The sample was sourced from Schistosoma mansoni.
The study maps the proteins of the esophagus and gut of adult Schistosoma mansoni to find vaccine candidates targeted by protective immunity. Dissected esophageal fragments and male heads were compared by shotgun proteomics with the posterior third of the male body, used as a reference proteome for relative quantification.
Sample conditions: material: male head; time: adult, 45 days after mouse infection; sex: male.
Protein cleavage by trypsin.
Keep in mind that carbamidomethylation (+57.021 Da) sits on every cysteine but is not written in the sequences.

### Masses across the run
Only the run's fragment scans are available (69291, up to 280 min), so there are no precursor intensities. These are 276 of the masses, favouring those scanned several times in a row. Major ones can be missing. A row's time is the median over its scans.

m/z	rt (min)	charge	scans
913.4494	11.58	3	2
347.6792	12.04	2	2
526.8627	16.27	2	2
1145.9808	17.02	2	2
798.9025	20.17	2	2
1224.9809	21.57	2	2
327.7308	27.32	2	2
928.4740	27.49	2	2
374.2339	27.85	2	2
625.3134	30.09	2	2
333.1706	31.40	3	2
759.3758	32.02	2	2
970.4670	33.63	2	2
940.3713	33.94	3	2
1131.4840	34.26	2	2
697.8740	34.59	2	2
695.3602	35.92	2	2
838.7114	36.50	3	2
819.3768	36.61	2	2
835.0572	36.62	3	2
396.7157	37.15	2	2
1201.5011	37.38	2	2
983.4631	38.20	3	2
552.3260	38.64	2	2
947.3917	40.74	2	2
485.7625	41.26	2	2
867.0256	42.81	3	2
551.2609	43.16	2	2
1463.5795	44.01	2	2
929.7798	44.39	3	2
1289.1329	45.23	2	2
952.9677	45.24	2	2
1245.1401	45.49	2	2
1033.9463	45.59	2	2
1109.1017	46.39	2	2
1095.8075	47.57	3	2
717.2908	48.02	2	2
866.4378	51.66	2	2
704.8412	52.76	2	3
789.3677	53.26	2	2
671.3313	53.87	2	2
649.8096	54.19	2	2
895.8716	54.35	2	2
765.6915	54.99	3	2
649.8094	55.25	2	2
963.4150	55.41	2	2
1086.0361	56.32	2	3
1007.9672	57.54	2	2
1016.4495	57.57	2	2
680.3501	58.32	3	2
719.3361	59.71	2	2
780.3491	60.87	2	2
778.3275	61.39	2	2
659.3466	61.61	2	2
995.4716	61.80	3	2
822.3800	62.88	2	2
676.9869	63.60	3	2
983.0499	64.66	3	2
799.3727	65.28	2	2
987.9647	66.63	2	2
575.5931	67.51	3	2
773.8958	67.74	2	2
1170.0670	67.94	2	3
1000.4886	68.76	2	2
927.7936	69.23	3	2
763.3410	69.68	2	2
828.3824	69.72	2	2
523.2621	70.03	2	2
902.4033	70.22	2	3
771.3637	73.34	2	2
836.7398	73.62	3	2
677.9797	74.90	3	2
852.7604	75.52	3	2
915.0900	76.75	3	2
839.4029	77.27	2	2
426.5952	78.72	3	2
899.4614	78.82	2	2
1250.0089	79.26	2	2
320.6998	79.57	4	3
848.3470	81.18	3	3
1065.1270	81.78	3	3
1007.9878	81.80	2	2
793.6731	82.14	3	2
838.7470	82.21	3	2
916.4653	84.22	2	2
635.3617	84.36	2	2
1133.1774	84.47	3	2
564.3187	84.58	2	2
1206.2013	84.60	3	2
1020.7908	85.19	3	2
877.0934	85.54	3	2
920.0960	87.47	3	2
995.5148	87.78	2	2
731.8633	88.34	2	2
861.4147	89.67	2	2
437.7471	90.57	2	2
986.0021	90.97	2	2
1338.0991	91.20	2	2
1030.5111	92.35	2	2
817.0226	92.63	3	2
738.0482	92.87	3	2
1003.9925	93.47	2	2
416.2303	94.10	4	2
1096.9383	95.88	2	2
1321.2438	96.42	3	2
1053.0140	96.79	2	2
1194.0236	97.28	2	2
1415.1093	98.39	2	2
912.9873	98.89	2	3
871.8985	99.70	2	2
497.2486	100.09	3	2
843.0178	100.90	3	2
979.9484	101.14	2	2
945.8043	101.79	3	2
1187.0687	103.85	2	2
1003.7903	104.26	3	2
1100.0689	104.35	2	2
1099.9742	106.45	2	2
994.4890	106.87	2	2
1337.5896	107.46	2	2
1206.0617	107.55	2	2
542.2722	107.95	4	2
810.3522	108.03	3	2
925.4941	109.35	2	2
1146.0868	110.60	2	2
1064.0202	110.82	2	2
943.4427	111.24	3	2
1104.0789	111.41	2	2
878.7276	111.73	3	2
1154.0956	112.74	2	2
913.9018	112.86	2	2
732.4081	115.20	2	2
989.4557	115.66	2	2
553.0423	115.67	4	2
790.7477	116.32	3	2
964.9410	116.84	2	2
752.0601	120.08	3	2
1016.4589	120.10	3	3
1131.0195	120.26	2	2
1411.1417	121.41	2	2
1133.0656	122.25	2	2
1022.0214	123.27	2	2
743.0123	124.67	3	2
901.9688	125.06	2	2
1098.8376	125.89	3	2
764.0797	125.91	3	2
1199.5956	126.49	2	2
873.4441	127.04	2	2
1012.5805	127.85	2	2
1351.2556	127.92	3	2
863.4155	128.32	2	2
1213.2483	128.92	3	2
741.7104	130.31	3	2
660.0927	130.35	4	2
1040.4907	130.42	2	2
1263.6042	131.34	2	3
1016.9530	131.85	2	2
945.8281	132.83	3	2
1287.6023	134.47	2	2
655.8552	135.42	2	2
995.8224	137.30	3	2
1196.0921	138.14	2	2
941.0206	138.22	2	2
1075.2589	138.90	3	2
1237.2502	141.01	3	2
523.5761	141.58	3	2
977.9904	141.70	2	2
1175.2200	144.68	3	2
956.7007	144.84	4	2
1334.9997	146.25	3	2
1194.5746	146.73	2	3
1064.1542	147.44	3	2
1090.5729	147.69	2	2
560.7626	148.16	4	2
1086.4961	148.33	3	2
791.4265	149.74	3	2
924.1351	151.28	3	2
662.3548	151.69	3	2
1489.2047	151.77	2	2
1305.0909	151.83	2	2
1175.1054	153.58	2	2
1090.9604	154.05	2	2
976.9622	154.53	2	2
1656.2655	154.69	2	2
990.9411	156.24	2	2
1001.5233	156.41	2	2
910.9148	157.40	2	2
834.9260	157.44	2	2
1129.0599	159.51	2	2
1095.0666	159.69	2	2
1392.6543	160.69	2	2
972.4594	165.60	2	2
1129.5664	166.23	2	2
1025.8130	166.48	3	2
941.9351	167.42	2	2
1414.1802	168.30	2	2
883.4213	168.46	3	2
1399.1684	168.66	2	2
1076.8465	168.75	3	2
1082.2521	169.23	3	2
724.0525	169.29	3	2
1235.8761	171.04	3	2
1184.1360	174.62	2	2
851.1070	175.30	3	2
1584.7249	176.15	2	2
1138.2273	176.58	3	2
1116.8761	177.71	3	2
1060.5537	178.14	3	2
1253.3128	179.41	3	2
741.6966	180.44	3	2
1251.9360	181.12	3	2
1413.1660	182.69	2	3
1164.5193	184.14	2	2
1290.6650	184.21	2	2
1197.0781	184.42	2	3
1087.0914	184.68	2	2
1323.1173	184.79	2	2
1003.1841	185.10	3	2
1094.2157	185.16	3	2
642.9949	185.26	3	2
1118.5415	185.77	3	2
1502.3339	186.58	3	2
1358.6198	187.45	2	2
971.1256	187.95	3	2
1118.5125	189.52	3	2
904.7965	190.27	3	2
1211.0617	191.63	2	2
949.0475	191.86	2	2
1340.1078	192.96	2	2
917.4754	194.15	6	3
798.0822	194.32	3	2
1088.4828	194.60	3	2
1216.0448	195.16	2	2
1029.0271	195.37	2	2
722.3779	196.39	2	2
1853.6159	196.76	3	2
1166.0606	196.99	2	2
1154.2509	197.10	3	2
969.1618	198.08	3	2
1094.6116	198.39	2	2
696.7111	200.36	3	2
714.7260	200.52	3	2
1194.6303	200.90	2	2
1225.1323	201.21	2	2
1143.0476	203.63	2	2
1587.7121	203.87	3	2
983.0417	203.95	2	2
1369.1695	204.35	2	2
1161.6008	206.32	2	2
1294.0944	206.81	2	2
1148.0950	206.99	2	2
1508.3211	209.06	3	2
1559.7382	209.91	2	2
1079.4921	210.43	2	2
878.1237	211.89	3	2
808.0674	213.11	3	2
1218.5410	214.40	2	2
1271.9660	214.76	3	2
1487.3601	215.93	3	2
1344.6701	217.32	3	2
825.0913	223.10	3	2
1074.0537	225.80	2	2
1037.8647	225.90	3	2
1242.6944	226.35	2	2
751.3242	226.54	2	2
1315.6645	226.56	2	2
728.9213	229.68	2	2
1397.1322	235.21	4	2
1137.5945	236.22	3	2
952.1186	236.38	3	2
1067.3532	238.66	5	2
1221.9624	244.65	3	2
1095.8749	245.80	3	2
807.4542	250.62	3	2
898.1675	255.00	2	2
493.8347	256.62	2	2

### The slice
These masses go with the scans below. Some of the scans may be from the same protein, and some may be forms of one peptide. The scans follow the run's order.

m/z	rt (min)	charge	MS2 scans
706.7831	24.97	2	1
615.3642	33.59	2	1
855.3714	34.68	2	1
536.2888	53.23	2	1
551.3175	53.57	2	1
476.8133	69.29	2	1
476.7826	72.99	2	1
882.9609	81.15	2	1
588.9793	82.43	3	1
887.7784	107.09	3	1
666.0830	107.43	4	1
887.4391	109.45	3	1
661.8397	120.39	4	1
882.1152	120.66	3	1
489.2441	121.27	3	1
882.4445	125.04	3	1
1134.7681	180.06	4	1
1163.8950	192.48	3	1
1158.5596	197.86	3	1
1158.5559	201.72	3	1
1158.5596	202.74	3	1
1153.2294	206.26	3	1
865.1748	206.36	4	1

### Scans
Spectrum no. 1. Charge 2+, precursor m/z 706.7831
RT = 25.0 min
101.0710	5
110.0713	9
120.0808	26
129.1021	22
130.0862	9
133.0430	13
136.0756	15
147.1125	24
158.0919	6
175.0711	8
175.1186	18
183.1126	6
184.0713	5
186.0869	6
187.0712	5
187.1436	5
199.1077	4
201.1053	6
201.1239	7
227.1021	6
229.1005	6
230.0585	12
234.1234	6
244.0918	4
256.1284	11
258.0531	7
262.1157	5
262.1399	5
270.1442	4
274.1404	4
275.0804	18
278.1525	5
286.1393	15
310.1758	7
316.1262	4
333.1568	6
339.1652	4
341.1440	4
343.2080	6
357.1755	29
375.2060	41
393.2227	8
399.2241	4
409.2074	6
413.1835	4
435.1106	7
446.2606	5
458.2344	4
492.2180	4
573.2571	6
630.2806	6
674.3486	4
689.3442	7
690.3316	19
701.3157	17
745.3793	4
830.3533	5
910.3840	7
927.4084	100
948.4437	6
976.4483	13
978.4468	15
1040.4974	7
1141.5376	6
Candidate: CNCPENTQFDK - very high
From: Fibrillin-2-like (A0A3Q0KBG5)
Peak labels:
- immonium F, 120.08
- y1+, 147.11
- y1-H2O+, 129.10
- b2+, 275.08
- y8+, 978.45
- a1+, 133.04
- y1-NH3+, 130.09
- b2-NH3+, 258.05
- b3+, 435.11
- y3+, 409.21
- immonium Q, 101.07
- y2+, 262.14

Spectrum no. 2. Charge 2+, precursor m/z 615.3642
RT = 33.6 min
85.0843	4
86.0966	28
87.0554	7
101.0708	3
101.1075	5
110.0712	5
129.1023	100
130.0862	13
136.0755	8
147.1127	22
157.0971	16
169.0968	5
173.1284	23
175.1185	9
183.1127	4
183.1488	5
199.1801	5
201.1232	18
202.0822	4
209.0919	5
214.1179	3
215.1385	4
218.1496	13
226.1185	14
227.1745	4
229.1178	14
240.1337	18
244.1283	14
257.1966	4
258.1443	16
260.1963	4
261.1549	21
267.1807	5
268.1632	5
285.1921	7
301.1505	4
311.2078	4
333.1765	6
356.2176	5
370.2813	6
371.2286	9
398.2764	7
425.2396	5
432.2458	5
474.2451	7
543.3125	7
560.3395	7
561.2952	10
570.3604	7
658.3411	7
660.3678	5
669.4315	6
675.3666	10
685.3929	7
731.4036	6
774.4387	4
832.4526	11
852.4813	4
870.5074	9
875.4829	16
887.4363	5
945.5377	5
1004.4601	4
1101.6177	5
Candidate: KGVLTAVSNVNK - very high
From: Enolase (ENO, Q27877)
Peak labels:
- y1-H2O+, 129.10
- immonium L/I, 86.10
- y1+, 147.11
- y2+, 261.15
- y2-NH3+, 244.13
- y1-NH3+, 130.09
- y8+, 832.45
- y5+, 561.30
- int GVLT, 371.23
- b9+, 870.51
- b4+, 398.28
- b6+, 570.36
- b3+, 285.19
- immonium N, 87.06
- b7+, 669.43
- y7+, 731.40
- a4+, 370.28
- y6+, 660.37
- y9+, 945.54
- b2-NH3+, 169.10
- b3-NH3+, 268.16
- y11+, 1101.62
- b3-H2O+, 267.18
- a1+, 101.11
- int VSN, 301.15
- a3+, 257.20
Probably co-isolated: GVTVTVDKVDAK [z=2] - b2+ 157.10, y2+ 218.15, b3+ 258.14, y3+ 333.18, y4+ 432.25, y5+ 560.34, y6+ 675.37, y7+ 774.44, y8+ 875.48

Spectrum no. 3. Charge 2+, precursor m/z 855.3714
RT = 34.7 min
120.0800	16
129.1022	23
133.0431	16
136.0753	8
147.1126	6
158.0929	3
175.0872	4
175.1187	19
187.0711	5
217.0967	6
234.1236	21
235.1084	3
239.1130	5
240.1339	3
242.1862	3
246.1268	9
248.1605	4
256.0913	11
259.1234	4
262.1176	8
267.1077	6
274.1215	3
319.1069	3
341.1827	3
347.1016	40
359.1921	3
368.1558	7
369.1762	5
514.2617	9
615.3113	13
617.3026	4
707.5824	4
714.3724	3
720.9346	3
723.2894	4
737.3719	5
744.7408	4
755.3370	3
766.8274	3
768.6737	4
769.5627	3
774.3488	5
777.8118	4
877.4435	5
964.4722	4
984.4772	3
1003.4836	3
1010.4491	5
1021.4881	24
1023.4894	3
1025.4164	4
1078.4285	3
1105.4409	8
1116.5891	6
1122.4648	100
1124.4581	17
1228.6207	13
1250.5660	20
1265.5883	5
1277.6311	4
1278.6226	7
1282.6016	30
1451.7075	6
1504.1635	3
Candidate: GECIKPNTCICSDR - high
From: Fibrillin-2-like (A0A3Q0KBG5)
Peak labels:
- y9+, 1122.46
- b3+, 347.10
- y10+, 1250.57
- y1+, 175.12
- immonium C(cam), 133.04
- y9-NH3+, 1105.44
- b2+, 187.07
- y8+, 1025.42
- a3+, 319.11
- y1-NH3+, 158.09

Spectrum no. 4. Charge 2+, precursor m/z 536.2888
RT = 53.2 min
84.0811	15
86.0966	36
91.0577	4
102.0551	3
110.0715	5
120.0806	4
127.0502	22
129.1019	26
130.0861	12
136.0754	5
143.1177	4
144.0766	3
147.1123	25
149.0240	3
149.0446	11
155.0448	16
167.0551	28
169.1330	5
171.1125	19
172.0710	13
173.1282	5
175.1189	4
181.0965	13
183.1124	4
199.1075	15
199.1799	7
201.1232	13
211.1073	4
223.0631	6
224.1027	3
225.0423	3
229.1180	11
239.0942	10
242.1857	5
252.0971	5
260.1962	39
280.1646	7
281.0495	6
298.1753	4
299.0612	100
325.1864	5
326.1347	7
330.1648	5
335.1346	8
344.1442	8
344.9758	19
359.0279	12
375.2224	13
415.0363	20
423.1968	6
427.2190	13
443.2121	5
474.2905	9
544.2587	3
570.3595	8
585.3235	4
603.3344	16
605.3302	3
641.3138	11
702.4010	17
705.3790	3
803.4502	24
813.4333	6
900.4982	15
Candidate: GNPTVEVDLK - very high
From: Enolase (ENO, Q27877)
Peak labels:
- y2+, 260.20
- immonium L/I, 86.10
- y1-H2O+, 129.10
- y1+, 147.11
- y7+, 803.45
- y6+, 702.40
- b2-NH3+, 155.04
- y5+, 603.33
- immonium K-NH3, 84.08
- y8+, 900.50
- y3+, 375.22
- int PTVE, 427.22
- b2+, 172.07
- y1-NH3+, 130.09
- int PTVEVD, 641.31
- y4+, 474.29
- int EVD, 344.14
- int PTV-H2O, 280.16
- int EVD-H2O, 326.13
- int VEVD, 443.21
- b3-NH3+, 252.10
- y2-H2O+, 242.19
- int TVE, 330.16
- int PTV, 298.18
- y5-H2O+, 585.32
- a2+, 144.08
- immonium E, 102.06

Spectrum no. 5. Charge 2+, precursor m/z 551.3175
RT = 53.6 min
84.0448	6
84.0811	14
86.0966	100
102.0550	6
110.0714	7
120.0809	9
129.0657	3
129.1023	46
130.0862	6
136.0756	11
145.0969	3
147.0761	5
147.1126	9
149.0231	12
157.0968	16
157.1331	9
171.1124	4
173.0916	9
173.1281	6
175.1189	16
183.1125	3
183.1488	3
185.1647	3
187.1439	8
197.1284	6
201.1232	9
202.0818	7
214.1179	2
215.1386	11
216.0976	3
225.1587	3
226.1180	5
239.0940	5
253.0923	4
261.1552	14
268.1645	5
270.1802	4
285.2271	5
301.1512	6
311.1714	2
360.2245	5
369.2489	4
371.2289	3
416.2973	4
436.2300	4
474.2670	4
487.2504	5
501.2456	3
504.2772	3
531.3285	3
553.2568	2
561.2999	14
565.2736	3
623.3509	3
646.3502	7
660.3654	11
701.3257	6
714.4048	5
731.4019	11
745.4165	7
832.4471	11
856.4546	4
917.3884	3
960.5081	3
Compared with scan 2, this peptide measures about 128.09 Da lighter. The peaks in common include scan 2's y1+, y2+, y5+, y6+, y7+ and y8+. Shifted by that mass: scan 2's b3+ to 157.10 (b2+ here), b4+ to 270.18 (b3+ here).
Candidate: GVLTAVSNVNK - very high
From: Enolase (ENO, Q27877)
Peak labels:
- immonium L/I, 86.10
- a2+, 129.10
- b2+, 157.10
- y5+, 561.30
- immonium K-NH3, 84.08
- y2+, 261.16
- y7+, 731.40
- y6+, 660.37
- int LT, 215.14
- y8+, 832.45
- y1+, 147.11
- int TA, 173.09
- int LT-CO, 187.14
- int SN, 202.08
- y1-NH3+, 130.09
- int LT-H2O, 197.13
- int VSN, 301.15
- y3+, 360.22
- b3+, 270.18
- int AV, 171.11
- y4+, 474.27
- int TA-CO, 145.10
- b4+, 371.23
- int NV, 214.12

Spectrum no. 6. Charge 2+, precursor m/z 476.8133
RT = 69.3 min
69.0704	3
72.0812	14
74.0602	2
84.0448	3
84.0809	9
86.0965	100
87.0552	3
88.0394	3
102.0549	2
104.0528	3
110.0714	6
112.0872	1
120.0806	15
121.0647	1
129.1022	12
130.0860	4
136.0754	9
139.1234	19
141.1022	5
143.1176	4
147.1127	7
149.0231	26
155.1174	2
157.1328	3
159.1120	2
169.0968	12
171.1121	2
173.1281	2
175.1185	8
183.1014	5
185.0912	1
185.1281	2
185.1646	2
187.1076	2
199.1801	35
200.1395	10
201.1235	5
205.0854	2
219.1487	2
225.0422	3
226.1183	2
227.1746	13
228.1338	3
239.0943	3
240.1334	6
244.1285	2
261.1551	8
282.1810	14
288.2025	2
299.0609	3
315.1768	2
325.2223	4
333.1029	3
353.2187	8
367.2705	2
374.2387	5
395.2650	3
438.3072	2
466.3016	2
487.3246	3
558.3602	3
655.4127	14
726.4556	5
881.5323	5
Candidate: IIAPALINK - very high
From: Enolase (ENO, Q27877)
Peak labels:
- immonium L/I, 86.10
- a2+, 199.18
- int IAP, 282.18
- y6+, 655.41
- b2+, 227.17
- int AP, 169.10
- y1-H2O+, 129.10
- int IN-CO, 200.14
- immonium K-NH3, 84.08
- y2+, 261.16
- int IAPA, 353.22
- y1+, 147.11
- int APA, 240.13
- y7+, 726.46
- int AP-CO, 141.10
- y3+, 374.24
- y1-NH3+, 130.09
- int IN, 228.13
- y5+, 558.36
- y4+, 487.32
- immonium N, 87.06
- b4+, 395.27
- int IA-CO, 157.13
- a4+, 367.27
- y2-NH3+, 244.13
- a5+, 438.31
- b5+, 466.30
- int IA, 185.13

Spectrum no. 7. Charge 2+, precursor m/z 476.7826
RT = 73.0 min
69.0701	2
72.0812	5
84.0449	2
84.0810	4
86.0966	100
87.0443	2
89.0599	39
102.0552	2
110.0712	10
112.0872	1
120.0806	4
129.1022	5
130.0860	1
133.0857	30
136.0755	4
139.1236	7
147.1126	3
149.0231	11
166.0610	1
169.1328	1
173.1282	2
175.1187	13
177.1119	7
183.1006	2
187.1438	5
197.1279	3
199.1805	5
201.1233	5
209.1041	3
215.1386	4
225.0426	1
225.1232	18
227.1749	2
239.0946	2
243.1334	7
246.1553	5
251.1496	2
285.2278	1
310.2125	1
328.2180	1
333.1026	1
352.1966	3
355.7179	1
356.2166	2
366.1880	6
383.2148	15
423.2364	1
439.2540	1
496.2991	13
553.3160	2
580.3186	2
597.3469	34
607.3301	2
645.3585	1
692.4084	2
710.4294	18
Candidate: [+42.0106]-SILTIHAR - very high
From: Enolase (ENO, Q27877)
Peak labels:
- immonium L/I, 86.10
- y5+, 597.35
- y6+, 710.43
- b2-H2O+, 225.12
- y3+, 383.21
- y4+, 496.30
- y1+, 175.12
- immonium H, 110.07
- b2+, 243.13
- y3-NH3+, 366.19
- int IL-CO, 199.18
- y2+, 246.16
- a2+, 215.14
- int TIH, 352.20
- int HA, 209.10
- a1+, 102.06
- y5-NH3+, 580.32
- int IL, 227.17
- b3+, 356.22
- int IH, 251.15
- b4-H2O+, 439.25
- int TIHA, 423.24
- y6++, 355.72
- immonium R-NH3, 112.09

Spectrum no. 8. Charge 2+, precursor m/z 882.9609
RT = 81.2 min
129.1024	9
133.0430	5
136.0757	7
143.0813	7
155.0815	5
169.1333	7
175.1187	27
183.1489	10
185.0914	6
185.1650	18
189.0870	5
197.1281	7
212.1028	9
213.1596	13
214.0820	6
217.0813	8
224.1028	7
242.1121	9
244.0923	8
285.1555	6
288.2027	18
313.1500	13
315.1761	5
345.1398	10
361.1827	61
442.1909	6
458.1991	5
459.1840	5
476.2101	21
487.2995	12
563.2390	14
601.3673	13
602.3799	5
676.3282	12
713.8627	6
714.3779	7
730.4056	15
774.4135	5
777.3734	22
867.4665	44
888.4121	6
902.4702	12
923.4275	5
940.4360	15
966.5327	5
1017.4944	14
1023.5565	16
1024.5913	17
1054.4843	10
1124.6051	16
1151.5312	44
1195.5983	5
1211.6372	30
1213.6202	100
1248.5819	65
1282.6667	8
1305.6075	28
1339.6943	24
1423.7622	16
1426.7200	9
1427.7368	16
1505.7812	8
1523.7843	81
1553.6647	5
Candidate: AAVPSGASTGVHEALELR - very high
From: Enolase (ENO, Q27877)
Peak labels:
- y15+, 1523.78
- y7+, 867.47
- y11+, 1211.64
- y1+, 175.12
- y13+, 1339.69
- y2+, 288.20
- y9+, 1023.56
- y10+, 1124.61
- y6+, 730.41
- y5+, 601.37
- int PSGA, 313.15
- y14+, 1426.72
- int PSG, 242.11
- y15-H2O+, 1505.78
- y12+, 1282.67
- b2+, 143.08
- int PSG-H2O, 224.10
- y14++, 713.86
- y8+, 966.53

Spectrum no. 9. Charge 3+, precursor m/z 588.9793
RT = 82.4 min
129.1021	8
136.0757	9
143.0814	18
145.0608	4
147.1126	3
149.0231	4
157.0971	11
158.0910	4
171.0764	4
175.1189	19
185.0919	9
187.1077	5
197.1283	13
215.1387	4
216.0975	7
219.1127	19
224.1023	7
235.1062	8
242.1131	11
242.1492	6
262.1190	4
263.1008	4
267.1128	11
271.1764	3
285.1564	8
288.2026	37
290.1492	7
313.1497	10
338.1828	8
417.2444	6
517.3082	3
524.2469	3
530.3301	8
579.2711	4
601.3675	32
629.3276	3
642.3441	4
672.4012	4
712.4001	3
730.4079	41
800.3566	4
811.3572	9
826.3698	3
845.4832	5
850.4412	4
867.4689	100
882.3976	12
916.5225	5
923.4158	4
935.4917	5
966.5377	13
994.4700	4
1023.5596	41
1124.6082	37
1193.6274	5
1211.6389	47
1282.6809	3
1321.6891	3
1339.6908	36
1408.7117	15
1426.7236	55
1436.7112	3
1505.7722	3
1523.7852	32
Same neutral mass as scan 8, in a different charge state. Recurring here: that scan's y8+, y9+, y10+, y11+, y12+, y13+, y14+ and y15+.
Candidate: AAVPSGASTGVHEALELR - very high
From: Enolase (ENO, Q27877)
Peak labels:
- y7+, 867.47
- y14+, 1426.72
- y11+, 1211.64
- y9+, 1023.56
- y6+, 730.41
- y10+, 1124.61
- y2+, 288.20
- y13+, 1339.69
- y5+, 601.37
- y15+, 1523.79
- y1+, 175.12
- b2+, 143.08
- y14-H2O+, 1408.71
- y8+, 966.54
- int VP, 197.13
- int GV, 157.10
- int PSG, 242.11
- int PSGA, 313.15
- int PS, 185.09
- int GV-CO, 129.10
- y4+, 530.33
- int PSG-H2O, 224.10
- int SGA, 216.10
- b3+, 242.15
- y3+, 417.24
- y11-H2O+, 1193.63
- int SG, 145.06
- y1-NH3+, 158.09
- y7-NH3+, 850.44
- y6-H2O+, 712.40
- y2-NH3+, 271.18
- y12+, 1282.68
- y15-H2O+, 1505.77
- y13-H2O+, 1321.69

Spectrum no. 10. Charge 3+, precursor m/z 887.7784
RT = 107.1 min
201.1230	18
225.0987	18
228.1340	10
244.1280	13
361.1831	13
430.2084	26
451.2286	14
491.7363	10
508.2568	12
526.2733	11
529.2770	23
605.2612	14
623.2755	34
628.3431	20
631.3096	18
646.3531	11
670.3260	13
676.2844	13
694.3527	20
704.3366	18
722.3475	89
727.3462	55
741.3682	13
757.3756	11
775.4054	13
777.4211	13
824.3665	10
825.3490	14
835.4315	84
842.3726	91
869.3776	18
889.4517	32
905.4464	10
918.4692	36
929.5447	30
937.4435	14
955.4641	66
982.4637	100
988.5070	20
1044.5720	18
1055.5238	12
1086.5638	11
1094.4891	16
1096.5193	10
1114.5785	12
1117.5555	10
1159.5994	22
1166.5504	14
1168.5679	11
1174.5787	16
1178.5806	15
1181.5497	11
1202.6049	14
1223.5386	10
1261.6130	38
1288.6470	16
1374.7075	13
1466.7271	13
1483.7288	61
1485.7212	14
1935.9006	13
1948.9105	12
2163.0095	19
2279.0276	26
Candidate: LAGHEDVIM[+15.9949]PVPAFNVIN[+0.9840]GGSHAGNK - high
From: Enolase (ENO, Q27877)
Peak labels:
- b9+, 982.46
- y9+, 842.37
- b7+, 722.35
- b8+, 835.43
- y10+, 955.46
- y15+, 1483.73
- y8+, 727.35
- b9-CH4SO+, 918.47
- b6+, 623.28
- int PAFN, 430.21
- int PAFNV, 529.28
- a7+, 694.35
- b7-H2O+, 704.34
- int SH, 225.10
- b11+, 1178.58
- y9-NH3+, 825.35
- b6-H2O+, 605.26
- y10-H2O+, 937.44
- y7+, 670.33
- y2-NH3+, 244.13
- b5+, 508.26
- y5+, 526.27
- y12+, 1168.57
- y9-H2O+, 824.37
- b9++, 491.74

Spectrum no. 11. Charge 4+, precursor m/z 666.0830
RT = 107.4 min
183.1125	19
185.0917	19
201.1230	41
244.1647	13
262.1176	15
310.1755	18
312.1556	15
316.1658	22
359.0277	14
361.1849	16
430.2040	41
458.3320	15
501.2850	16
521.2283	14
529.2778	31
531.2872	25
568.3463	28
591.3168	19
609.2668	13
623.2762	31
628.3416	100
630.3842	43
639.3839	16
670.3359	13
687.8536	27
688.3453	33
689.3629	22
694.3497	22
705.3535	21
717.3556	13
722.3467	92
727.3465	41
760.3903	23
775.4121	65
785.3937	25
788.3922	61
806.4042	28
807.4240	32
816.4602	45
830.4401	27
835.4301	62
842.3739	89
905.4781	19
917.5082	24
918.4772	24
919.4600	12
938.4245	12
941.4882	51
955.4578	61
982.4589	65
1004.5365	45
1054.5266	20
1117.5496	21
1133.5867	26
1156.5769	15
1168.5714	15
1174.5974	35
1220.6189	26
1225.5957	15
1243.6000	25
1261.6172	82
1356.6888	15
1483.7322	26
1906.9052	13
The same neutral mass as scan 10, in a different charge state and at about the same time. The peaks in common include scan 10's b7+, b8+, b9+, y8+, y9+, y10+, y12+ and y15+.
Candidate: LAGHEDVIM[+15.9949]PVPAFNVIN[+0.9840]GGSHAGNK - high
From: Enolase (ENO, Q27877)
Peak labels:
- b7+, 722.35
- y9+, 842.37
- b9+, 982.46
- b8+, 835.43
- y10+, 955.46
- y8+, 727.35
- int PAFNV, 529.28
- b6+, 623.28
- y15+, 1483.73
- a7+, 694.35
- int PAF, 316.17
- y11+, 1054.53
- int FNV, 361.18
- y12+, 1168.57
- y10-NH3+, 938.42

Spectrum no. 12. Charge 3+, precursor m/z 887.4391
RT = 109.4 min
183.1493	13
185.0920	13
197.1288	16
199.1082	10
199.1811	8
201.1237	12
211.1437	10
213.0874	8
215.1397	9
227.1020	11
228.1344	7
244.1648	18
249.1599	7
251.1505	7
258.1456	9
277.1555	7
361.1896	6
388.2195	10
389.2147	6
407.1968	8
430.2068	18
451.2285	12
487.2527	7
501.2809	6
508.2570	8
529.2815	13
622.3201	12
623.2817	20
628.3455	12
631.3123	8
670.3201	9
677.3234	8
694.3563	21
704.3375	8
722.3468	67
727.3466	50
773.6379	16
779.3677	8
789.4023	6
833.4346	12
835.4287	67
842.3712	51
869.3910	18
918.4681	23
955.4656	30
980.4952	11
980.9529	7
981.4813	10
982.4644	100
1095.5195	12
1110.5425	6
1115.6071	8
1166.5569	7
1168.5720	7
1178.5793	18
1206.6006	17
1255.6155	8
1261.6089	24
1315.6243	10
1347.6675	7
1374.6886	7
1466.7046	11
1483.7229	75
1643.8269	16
Against scan 11, this peptide measures about 1.01 Da lighter. Shared peaks include scan 11's b6+, b7+, b8+, b9+ and y8+.
Candidate: LAGHEDVIM[+15.9949]PVPAFNVINGGSHAGNK - high
From: Enolase (ENO, Q27877)
Peak labels:
- b9+, 982.46
- b8+, 835.43
- b7+, 722.35
- y8+, 727.35
- b9-CH4SO+, 918.47
- b6+, 623.28
- b11+, 1178.58
- int PAFN, 430.21
- y7+, 670.32
- b7-H2O+, 704.34
- b5+, 508.26
- y4+, 389.21

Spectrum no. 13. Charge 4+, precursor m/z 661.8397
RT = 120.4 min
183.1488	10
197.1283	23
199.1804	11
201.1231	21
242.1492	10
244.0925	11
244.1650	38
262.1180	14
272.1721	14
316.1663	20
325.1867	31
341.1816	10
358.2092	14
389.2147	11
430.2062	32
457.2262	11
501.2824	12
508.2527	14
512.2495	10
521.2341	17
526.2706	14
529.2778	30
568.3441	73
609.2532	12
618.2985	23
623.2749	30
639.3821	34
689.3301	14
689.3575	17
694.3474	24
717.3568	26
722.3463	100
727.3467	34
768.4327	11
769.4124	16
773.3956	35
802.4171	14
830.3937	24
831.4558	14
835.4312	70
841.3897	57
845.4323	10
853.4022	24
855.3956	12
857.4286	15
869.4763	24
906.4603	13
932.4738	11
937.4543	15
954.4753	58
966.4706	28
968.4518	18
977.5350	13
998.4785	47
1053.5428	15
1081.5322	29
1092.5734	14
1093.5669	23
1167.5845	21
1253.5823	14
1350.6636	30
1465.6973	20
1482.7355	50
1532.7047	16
Against scan 12, the neutral mass is about 15.97 Da lighter. The peaks in common include that scan's b5+, b6+, b7+, b8+, y4+ and y8+.
Candidate: LAGHEDVIMPVPAFNVINGGSHAGNK - very high
From: Enolase (ENO, Q27877)
Peak labels:
- b7+, 722.35
- b8+, 835.43
- y10+, 954.48
- y9+, 841.39
- y15+, 1482.74
- y8+, 727.35
- int PAFN, 430.21
- int PAFNV, 529.28
- b6+, 623.27
- b9+, 966.47
- a7+, 694.35
- y12+, 1167.58
- int PAF, 316.17
- y10-NH3+, 937.45
- y11+, 1053.54
- b5+, 508.25
- y5+, 526.27
- y4+, 389.21
- int EDVI, 457.23
- b3+, 242.15

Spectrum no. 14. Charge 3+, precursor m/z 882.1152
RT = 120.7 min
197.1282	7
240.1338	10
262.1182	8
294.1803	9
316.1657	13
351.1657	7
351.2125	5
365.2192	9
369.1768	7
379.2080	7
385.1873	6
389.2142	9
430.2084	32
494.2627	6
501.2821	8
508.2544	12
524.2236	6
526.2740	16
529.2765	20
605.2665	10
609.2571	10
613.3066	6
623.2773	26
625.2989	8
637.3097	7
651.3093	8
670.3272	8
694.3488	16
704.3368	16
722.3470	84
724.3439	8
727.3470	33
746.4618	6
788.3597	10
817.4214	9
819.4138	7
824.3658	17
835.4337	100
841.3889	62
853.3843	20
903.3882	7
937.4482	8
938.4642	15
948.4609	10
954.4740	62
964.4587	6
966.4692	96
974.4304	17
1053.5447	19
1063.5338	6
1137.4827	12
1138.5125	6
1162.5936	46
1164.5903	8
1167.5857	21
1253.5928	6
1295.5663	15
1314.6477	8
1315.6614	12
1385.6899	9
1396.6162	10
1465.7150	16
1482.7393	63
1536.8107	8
Same neutral mass as scan 13, in a different charge state and at about the same time. Shared peaks include scan 13's y4+, y5+, y8+, y9+, y10+, y11+, y12+ and y15+.
Candidate: LAGHEDVIMPVPAFNVINGGSHAGNK - very high
From: Enolase (ENO, Q27877)
Peak labels:
- b8+, 835.43
- b9+, 966.47
- b7+, 722.35
- y15+, 1482.74
- y10+, 954.47
- y9+, 841.39
- b11+, 1162.59
- y8+, 727.35
- int PAFN, 430.21
- b6+, 623.28
- y12+, 1167.59
- int PAFNV, 529.28
- y11+, 1053.54
- y9-NH3+, 824.37
- a7+, 694.35
- y15-NH3+, 1465.72
- y5+, 526.27
- b7-H2O+, 704.34
- int PAF, 316.17
- y13+ iso1, 1315.66
- b5+, 508.25
- b9-H2O+, 948.46
- b6-H2O+, 605.27
- y4+, 389.21
- int PVPA, 365.22
- int PVP, 294.18
- y14+, 1385.69
- b8-H2O+, 817.42
- y10-NH3+, 937.45
- int FN, 262.12
- y13+, 1314.65
- y7+, 670.33
- int PV, 197.13
- b4+, 379.21
- y6+, 613.31
- b10+, 1063.53
- a4+, 351.21

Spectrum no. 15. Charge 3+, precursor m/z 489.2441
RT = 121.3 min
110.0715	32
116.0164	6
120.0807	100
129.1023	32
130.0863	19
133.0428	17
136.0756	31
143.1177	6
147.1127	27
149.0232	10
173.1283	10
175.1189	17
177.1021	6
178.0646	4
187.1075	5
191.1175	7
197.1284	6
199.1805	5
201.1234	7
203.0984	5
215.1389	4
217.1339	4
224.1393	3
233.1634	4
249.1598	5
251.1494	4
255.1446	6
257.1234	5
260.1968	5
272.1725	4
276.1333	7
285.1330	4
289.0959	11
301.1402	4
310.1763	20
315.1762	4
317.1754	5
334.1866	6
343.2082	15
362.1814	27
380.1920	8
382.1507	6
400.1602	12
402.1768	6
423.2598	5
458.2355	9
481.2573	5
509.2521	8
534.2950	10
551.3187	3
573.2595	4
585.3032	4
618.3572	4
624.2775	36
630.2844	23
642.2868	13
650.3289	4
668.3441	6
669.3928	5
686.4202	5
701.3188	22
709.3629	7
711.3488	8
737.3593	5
Candidate: ELHFDICQLYK - very high
From: Fibrillin-2-like (A0A3Q0KBG5)
Peak labels:
- immonium F, 120.08
- b5-H2O+, 624.28
- immonium H, 110.07
- y1-H2O+, 129.10
- immonium Y, 136.08
- y1+, 147.11
- b3-H2O+, 362.18
- y2+, 310.18
- y1-NH3+, 130.09
- immonium C(cam), 133.04
- b5+, 642.29
- int HFD, 400.16
- int CQ, 289.10
- y4-NH3+, 534.30
- b4-H2O+, 509.25
- b3+, 380.19
- y5+, 711.35
- y3+, 423.26
- b6-H2O+, 737.36
- int HF, 285.13
- a2+, 215.14
- int LH, 251.15
- y4+, 551.32

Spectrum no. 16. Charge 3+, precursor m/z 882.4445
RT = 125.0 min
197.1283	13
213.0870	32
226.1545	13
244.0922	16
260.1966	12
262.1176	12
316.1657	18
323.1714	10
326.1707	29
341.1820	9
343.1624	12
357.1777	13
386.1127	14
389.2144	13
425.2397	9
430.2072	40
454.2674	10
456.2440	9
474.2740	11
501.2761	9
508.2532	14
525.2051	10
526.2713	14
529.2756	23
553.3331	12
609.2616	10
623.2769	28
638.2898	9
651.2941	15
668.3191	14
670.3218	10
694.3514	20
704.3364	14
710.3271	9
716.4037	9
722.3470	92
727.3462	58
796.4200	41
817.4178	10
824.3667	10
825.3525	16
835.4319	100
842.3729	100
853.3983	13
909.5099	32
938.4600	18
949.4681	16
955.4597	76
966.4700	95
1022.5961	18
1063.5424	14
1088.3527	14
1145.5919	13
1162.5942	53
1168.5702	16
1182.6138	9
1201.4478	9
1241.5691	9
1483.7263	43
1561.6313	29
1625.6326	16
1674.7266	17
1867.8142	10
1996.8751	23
Against scan 13, the neutral mass is about 0.98 Da heavier. Recurring here: scan 13's b5+, b6+, b7+, b8+, b9+, y4+, y5+ and y8+. Moved by the same mass: scan 13's y9+ to 842.37, y10+ to 955.46, y12+ to 1168.57, y15+ to 1483.73.
Candidate: LAGHEDVIMPVPAFNVIN[+0.9840]GGSHAGNK - very high
From: Enolase (ENO, Q27877)
Peak labels:
- b8+, 835.43
- y9+, 842.37
- b9+, 966.47
- b7+, 722.35
- y10+, 955.46
- y8+, 727.35
- b11+, 1162.59
- y15+, 1483.73
- int PAFN, 430.21
- b6+, 623.28
- int PAFNV, 529.28
- a7+, 694.35
- int PAF, 316.17
- y9-NH3+, 825.35
- y12+, 1168.57
- b7-H2O+, 704.34
- y5+, 526.27
- b5+, 508.25
- y4+, 389.21
- int PV, 197.13
- int IN[+0.9840]GG, 343.16
- int FN, 262.12
- int FNVI, 474.27
- y7+, 670.32
- y9-H2O+, 824.37
- b8-H2O+, 817.42
- y8-NH3+, 710.33

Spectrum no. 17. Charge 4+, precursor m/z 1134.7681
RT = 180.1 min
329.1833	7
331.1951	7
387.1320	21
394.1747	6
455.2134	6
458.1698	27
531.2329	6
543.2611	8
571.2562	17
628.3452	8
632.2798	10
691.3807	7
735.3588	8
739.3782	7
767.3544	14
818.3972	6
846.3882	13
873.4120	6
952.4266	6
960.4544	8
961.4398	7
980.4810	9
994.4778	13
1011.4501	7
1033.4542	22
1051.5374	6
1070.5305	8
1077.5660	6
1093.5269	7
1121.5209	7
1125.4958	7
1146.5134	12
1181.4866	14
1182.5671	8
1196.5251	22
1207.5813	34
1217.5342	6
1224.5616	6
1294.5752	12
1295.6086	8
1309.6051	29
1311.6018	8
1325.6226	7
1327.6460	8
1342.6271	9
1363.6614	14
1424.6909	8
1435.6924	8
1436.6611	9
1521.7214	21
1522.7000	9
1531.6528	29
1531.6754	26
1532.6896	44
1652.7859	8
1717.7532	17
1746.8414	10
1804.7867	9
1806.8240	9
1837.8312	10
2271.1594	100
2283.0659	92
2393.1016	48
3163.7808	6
Candidate: ISQYDYEAIPLTHEICCNALGIAWGEPCQICQITHCSK - low
From: Fibrillin-2-like (A0A3Q0KBG5), if the peptide is right
Peak labels:
- y12+ iso1, 1532.69
- y12+, 1531.68
- y8+, 1033.45
- y14+, 1717.75
- y5+, 632.28
- b3+, 329.18
- y4+, 531.23
- y3+, 394.17
- y15++, 952.43
- y7+, 873.41

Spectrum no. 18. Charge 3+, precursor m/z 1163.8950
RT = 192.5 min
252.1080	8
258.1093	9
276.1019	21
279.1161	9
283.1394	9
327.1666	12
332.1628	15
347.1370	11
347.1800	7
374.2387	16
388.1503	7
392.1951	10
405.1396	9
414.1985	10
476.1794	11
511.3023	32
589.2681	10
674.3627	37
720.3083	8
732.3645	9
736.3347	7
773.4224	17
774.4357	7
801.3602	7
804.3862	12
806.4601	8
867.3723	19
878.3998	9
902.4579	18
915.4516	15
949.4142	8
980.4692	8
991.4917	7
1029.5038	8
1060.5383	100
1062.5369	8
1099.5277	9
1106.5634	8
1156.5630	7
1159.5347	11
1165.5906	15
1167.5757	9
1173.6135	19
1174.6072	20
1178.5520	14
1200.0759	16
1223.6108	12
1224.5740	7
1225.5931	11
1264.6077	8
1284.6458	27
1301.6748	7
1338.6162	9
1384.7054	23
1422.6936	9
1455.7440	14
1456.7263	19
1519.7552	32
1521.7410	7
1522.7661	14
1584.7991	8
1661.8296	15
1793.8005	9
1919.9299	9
Candidate: LAM[+15.9949]QEFMILPTGASSFTEAM[+15.9949]QIGTEVYHNLK - high
From: Enolase (ENO, Q27877)
Peak labels:
- y9+, 1060.54
- y5+, 674.36
- y13+, 1519.76
- y4+, 511.30
- y11-NH3+, 1284.65
- int M[+15.9949]Q, 276.10
- y10+ iso1, 1174.61
- y10+, 1173.61
- b7+, 867.37
- y7+, 902.46
- y6+, 773.42
- y3+, 374.24
- b3+, 332.16
- int PTGA, 327.17
- int AM[+15.9949]QE, 476.18
- int AM[+15.9949]Q, 347.14
- int PTGAS, 414.20
- b5+, 589.27
- int QE, 258.11
- int FM, 279.12
- int M[+15.9949]QE, 405.14
- y14-CH4SO+, 1584.80
- int HN, 252.11
- b8+, 980.47
- b6+, 736.33
- y11+, 1301.67

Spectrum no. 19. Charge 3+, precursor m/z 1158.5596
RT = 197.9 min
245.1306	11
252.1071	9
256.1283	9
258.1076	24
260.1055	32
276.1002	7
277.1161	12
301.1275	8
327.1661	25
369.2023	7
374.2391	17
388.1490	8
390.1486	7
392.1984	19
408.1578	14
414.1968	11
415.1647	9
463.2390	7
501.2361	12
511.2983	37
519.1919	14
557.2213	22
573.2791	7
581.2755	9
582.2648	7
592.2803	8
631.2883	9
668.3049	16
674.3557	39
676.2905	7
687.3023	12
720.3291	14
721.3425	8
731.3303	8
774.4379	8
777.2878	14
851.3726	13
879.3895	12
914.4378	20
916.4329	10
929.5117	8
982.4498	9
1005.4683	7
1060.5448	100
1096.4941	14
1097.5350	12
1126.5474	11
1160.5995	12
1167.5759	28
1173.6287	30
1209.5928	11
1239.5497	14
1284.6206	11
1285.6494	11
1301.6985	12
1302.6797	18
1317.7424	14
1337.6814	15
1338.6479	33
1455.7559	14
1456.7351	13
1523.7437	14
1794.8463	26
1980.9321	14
Relative to scan 18, the neutral mass is about 16.01 Da lighter. Recurring here: scan 18's y3+, y4+, y5+, y9+, y10+ and y11+. Moved by the same mass: scan 18's b6+ to 720.33, b7+ to 851.37.
Candidate: LAMQEFMILPTGASSFTEAM[+15.9949]QIGTEVYHNLK - high
From: Enolase (ENO, Q27877)
Peak labels:
- y9+, 1060.54
- y5+, 674.36
- y4+, 511.30
- y10+, 1173.63
- int PTGA, 327.17
- int FMI, 392.20
- y3+, 374.24
- y13-CH4SO+, 1455.76
- int EFM, 408.16
- b6+, 720.33
- b7+, 851.37
- y11+, 1301.70
- int PTGAS, 414.20
- int PTG, 256.13
- b5+, 573.28
- int EFM-H2O, 390.15

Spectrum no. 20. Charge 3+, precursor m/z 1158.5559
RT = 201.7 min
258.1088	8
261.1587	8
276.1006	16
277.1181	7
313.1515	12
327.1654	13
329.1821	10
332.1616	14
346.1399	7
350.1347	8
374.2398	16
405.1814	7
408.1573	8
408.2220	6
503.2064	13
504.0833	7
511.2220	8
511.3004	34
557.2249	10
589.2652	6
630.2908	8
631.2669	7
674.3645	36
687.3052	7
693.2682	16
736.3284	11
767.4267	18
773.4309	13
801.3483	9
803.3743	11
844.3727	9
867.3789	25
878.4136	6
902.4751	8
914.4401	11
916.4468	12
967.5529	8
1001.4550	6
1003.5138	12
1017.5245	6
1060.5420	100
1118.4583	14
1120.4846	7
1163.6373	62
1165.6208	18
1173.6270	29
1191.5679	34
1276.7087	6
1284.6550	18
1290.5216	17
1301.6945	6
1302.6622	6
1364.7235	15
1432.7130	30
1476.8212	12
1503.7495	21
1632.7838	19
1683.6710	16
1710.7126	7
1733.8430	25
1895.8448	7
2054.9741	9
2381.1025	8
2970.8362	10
The same precursor as scan 19, but 4 min later. A modification may sit on another residue here, which would move the fragments between the two sites. Recurring here: that scan's y3+, y4+, y5+, y9+, y10+ and y11+.
Candidate: LAM[+15.9949]QEFMILPTGASSFTEAMQIGTEVYHNLK - high
From: Enolase (ENO, Q27877)
Peak labels:
- y9+, 1060.54
- y5+, 674.36
- y4+, 511.30
- y12+, 1432.71
- y10+, 1173.63
- y15+, 1733.84
- b7+, 867.38
- y13+, 1503.75
- y14+, 1632.78
- y11-NH3+, 1284.66
- y3+, 374.24
- int M[+15.9949]Q, 276.10
- b3+, 332.16
- y6+, 773.43
- int PTGA, 327.17
- y8+, 1003.51
- b7-CH4SO+, 803.37
- b6+, 736.33
- y18+, 2054.97
- y22+, 2381.10
- int EFM, 408.16
- y7+, 902.48
- int QE, 258.11
- int EF, 277.12
- y11+, 1301.69
- b5+, 589.27
Probably co-isolated: FSEFSQILSLPGGTILLDYSK [z=2] - b4+ 511.22, y11+ 1163.64, y12+ 1276.71, y14+ 1476.82

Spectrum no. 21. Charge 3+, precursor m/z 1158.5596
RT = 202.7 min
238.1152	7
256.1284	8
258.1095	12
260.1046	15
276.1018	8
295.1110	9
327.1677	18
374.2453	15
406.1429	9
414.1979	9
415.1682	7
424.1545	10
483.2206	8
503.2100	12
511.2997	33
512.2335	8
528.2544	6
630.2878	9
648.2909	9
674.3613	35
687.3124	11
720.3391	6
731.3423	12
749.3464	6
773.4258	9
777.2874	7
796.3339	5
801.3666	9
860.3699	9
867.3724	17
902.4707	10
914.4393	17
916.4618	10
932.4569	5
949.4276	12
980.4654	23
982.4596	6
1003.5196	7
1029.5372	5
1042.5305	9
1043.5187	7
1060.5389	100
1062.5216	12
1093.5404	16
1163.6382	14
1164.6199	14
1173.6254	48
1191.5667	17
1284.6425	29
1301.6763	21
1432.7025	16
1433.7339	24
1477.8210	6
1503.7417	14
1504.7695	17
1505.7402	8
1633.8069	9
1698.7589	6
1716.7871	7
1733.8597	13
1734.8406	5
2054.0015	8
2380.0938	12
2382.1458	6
The same precursor as scan 19, but 5 min later. A modification may sit on another residue here, which would move the fragments between the two sites. The peaks in common include that scan's b6+, y3+, y4+, y5+, y9+, y10+ and y11+.
Candidate: LAMQEFM[+15.9949]ILPTGASSFTEAMQIGTEVYHNLK - high
From: Enolase (ENO, Q27877)
Peak labels:
- y9+, 1060.54
- y10+, 1173.63
- y5+, 674.36
- y4+, 511.30
- y11-NH3+, 1284.64
- b8+, 980.47
- y11+, 1301.68
- int PTGA, 327.17
- b7+, 867.37
- y12+, 1432.70
- b9+, 1093.54
- int MQ, 260.10
- y3+, 374.25
- y13+, 1503.74
- y15+, 1733.86
- int QE, 258.11
- y7+, 902.47
- int EFM[+15.9949], 424.15
- b8-CH4SO+, 916.46
- int PTGAS, 414.20
- int EFM[+15.9949]-H2O, 406.14
- y6+, 773.43
- int FM[+15.9949], 295.11
- y9-H2O+, 1042.53
- int PTG, 256.13
- y8+, 1003.52
- y9-NH3+, 1043.52
- b6+, 720.34
- int YHNL, 528.25
- y16-NH3++, 932.46
- b9-CH4SO+, 1029.54

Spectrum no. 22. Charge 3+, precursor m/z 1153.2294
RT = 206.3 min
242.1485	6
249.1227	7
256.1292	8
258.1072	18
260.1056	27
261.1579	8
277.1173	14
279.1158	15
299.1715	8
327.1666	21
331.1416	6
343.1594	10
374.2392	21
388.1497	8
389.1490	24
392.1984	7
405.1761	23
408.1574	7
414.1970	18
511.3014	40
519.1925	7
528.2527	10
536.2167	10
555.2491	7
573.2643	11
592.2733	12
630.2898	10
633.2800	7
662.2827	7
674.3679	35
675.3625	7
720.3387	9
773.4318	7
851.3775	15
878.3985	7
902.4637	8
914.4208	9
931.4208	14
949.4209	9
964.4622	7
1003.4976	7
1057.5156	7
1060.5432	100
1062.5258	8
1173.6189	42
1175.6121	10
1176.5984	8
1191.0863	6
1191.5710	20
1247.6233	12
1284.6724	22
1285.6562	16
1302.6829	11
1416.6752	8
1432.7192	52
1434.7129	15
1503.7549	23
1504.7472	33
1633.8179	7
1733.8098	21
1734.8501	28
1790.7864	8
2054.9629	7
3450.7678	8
Against scan 20, this peptide measures about 15.98 Da lighter. The peaks in common include scan 20's y5+, y6+, y7+, y9+, y10+, y12+, y13+ and y18+. Shifted by that mass: scan 20's b6+ to 720.34.
Candidate: LAMQEFMILPTGASSFTEAMQIGTEVYHNLK - very high
From: Enolase (ENO, Q27877)
Peak labels:
- y9+, 1060.54
- y12+, 1432.72
- y10+, 1173.62
- y4+, 511.30
- y5+, 674.37
- y13+ iso1, 1504.75
- int MQ, 260.11
- int MQE, 389.15
- int QEF, 405.18
- y13+, 1503.75
- y11-NH3+, 1284.67
- int PTGA, 327.17
- y3+, 374.24
- int QE, 258.11
- int PTGAS, 414.20
- b7+, 851.38
- int FM, 279.12
- y26-NH3++, 1434.71
- int EF, 277.12
- y23++, 1247.62
- b5+, 573.26
- int YHNL, 528.25
- int MQEF, 536.22
- b6+, 720.34
- int PTG, 256.13
- y7+, 902.46
- int QIG, 299.17
- int FMI, 392.20
- int EFM, 408.16
- y18+, 2054.96
- b5-H2O+, 555.25
- b8+, 964.46
- y6+, 773.43
- int FT, 249.12
- int QI, 242.15
- y22++, 1191.09
- int AMQ, 331.14

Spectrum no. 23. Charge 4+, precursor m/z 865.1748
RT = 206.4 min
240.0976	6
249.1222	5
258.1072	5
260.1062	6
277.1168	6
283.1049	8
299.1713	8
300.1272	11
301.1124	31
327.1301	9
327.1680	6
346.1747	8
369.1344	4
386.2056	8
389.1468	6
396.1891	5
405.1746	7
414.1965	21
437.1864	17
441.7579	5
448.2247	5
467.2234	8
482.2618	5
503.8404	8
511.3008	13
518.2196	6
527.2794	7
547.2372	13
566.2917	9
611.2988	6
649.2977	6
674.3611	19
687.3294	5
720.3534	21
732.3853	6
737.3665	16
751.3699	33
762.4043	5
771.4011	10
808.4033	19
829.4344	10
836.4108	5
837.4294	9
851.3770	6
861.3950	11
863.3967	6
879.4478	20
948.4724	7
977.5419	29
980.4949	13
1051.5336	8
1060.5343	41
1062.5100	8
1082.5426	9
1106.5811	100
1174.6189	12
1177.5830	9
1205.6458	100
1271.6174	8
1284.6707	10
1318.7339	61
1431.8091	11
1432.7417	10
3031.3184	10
Same neutral mass as scan 22, at another charge and at about the same time. Shared peaks include that scan's b7+, y4+, y5+, y9+ and y12+.
Candidate: LAMQEFMILPTGASSFTEAMQIGTEVYHNLK - low
From: Enolase (ENO, Q27877), if the peptide is right
Peak labels:
- y9+, 1060.53
- y5+, 674.36
- y14-NH3++, 808.40
- y4+, 511.30
- b10+, 1174.62
- y11-NH3+, 1284.67
- y12+, 1432.74
- b7+, 851.38

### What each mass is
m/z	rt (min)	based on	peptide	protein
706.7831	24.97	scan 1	CNCPENTQFDK	Fibrillin-2-like (A0A3Q0KBG5)
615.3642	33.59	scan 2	KGVLTAVSNVNK	ENO
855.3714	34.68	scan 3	GECIKPNTCICSDR	Fibrillin-2-like (A0A3Q0KBG5)
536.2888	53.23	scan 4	GNPTVEVDLK	ENO
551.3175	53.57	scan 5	GVLTAVSNVNK	ENO
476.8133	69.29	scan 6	IIAPALINK	ENO
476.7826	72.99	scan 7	[+42.0106]-SILTIHAR	ENO
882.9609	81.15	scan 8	AAVPSGASTGVHEALELR	ENO
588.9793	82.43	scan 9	AAVPSGASTGVHEALELR	ENO
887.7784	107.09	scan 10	LAGHEDVIM[+15.9949]PVPAFNVIN[+0.9840]GGSHAGNK	ENO
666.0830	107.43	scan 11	LAGHEDVIM[+15.9949]PVPAFNVIN[+0.9840]GGSHAGNK	ENO
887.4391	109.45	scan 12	LAGHEDVIM[+15.9949]PVPAFNVINGGSHAGNK	ENO
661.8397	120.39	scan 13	LAGHEDVIMPVPAFNVINGGSHAGNK	ENO
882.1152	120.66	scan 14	LAGHEDVIMPVPAFNVINGGSHAGNK	ENO
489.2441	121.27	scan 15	ELHFDICQLYK	Fibrillin-2-like (A0A3Q0KBG5)
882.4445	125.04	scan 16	LAGHEDVIMPVPAFNVIN[+0.9840]GGSHAGNK	ENO
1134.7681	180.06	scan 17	ISQYDYEAIPLTHEICCNALGIAWGEPCQICQITHCSK (uncertain)	Fibrillin-2-like (A0A3Q0KBG5), if the peptide is right
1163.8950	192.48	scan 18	LAM[+15.9949]QEFMILPTGASSFTEAM[+15.9949]QIGTEVYHNLK	ENO
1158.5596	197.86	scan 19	LAMQEFMILPTGASSFTEAM[+15.9949]QIGTEVYHNLK	ENO
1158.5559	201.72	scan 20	LAM[+15.9949]QEFMILPTGASSFTEAMQIGTEVYHNLK	ENO
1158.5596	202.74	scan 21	LAMQEFM[+15.9949]ILPTGASSFTEAMQIGTEVYHNLK	ENO
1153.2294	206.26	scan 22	LAMQEFMILPTGASSFTEAMQIGTEVYHNLK	ENO
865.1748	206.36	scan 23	LAMQEFMILPTGASSFTEAMQIGTEVYHNLK (uncertain)	ENO, if the peptide is right

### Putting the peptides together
- Scans 1, 3 and 15: 3 peptides of Fibrillin-2-like (A0A3Q0KBG5). These scans cover residues 63-76, 226-236 and 292-302 of its 690 residues. Scan 17 may belong here too.
- Scans 2, 4, 5, 6, 7, 8, 9, 10, 11, 12, 13, 14, 16, 18, 19, 20, 21 and 22: 8 peptides of Enolase (ENO, Q27877). These scans cover residues 2-9, 16-25, 33-50, 60-80 and 137-193 of its 434 residues. Scan 23 may belong here too.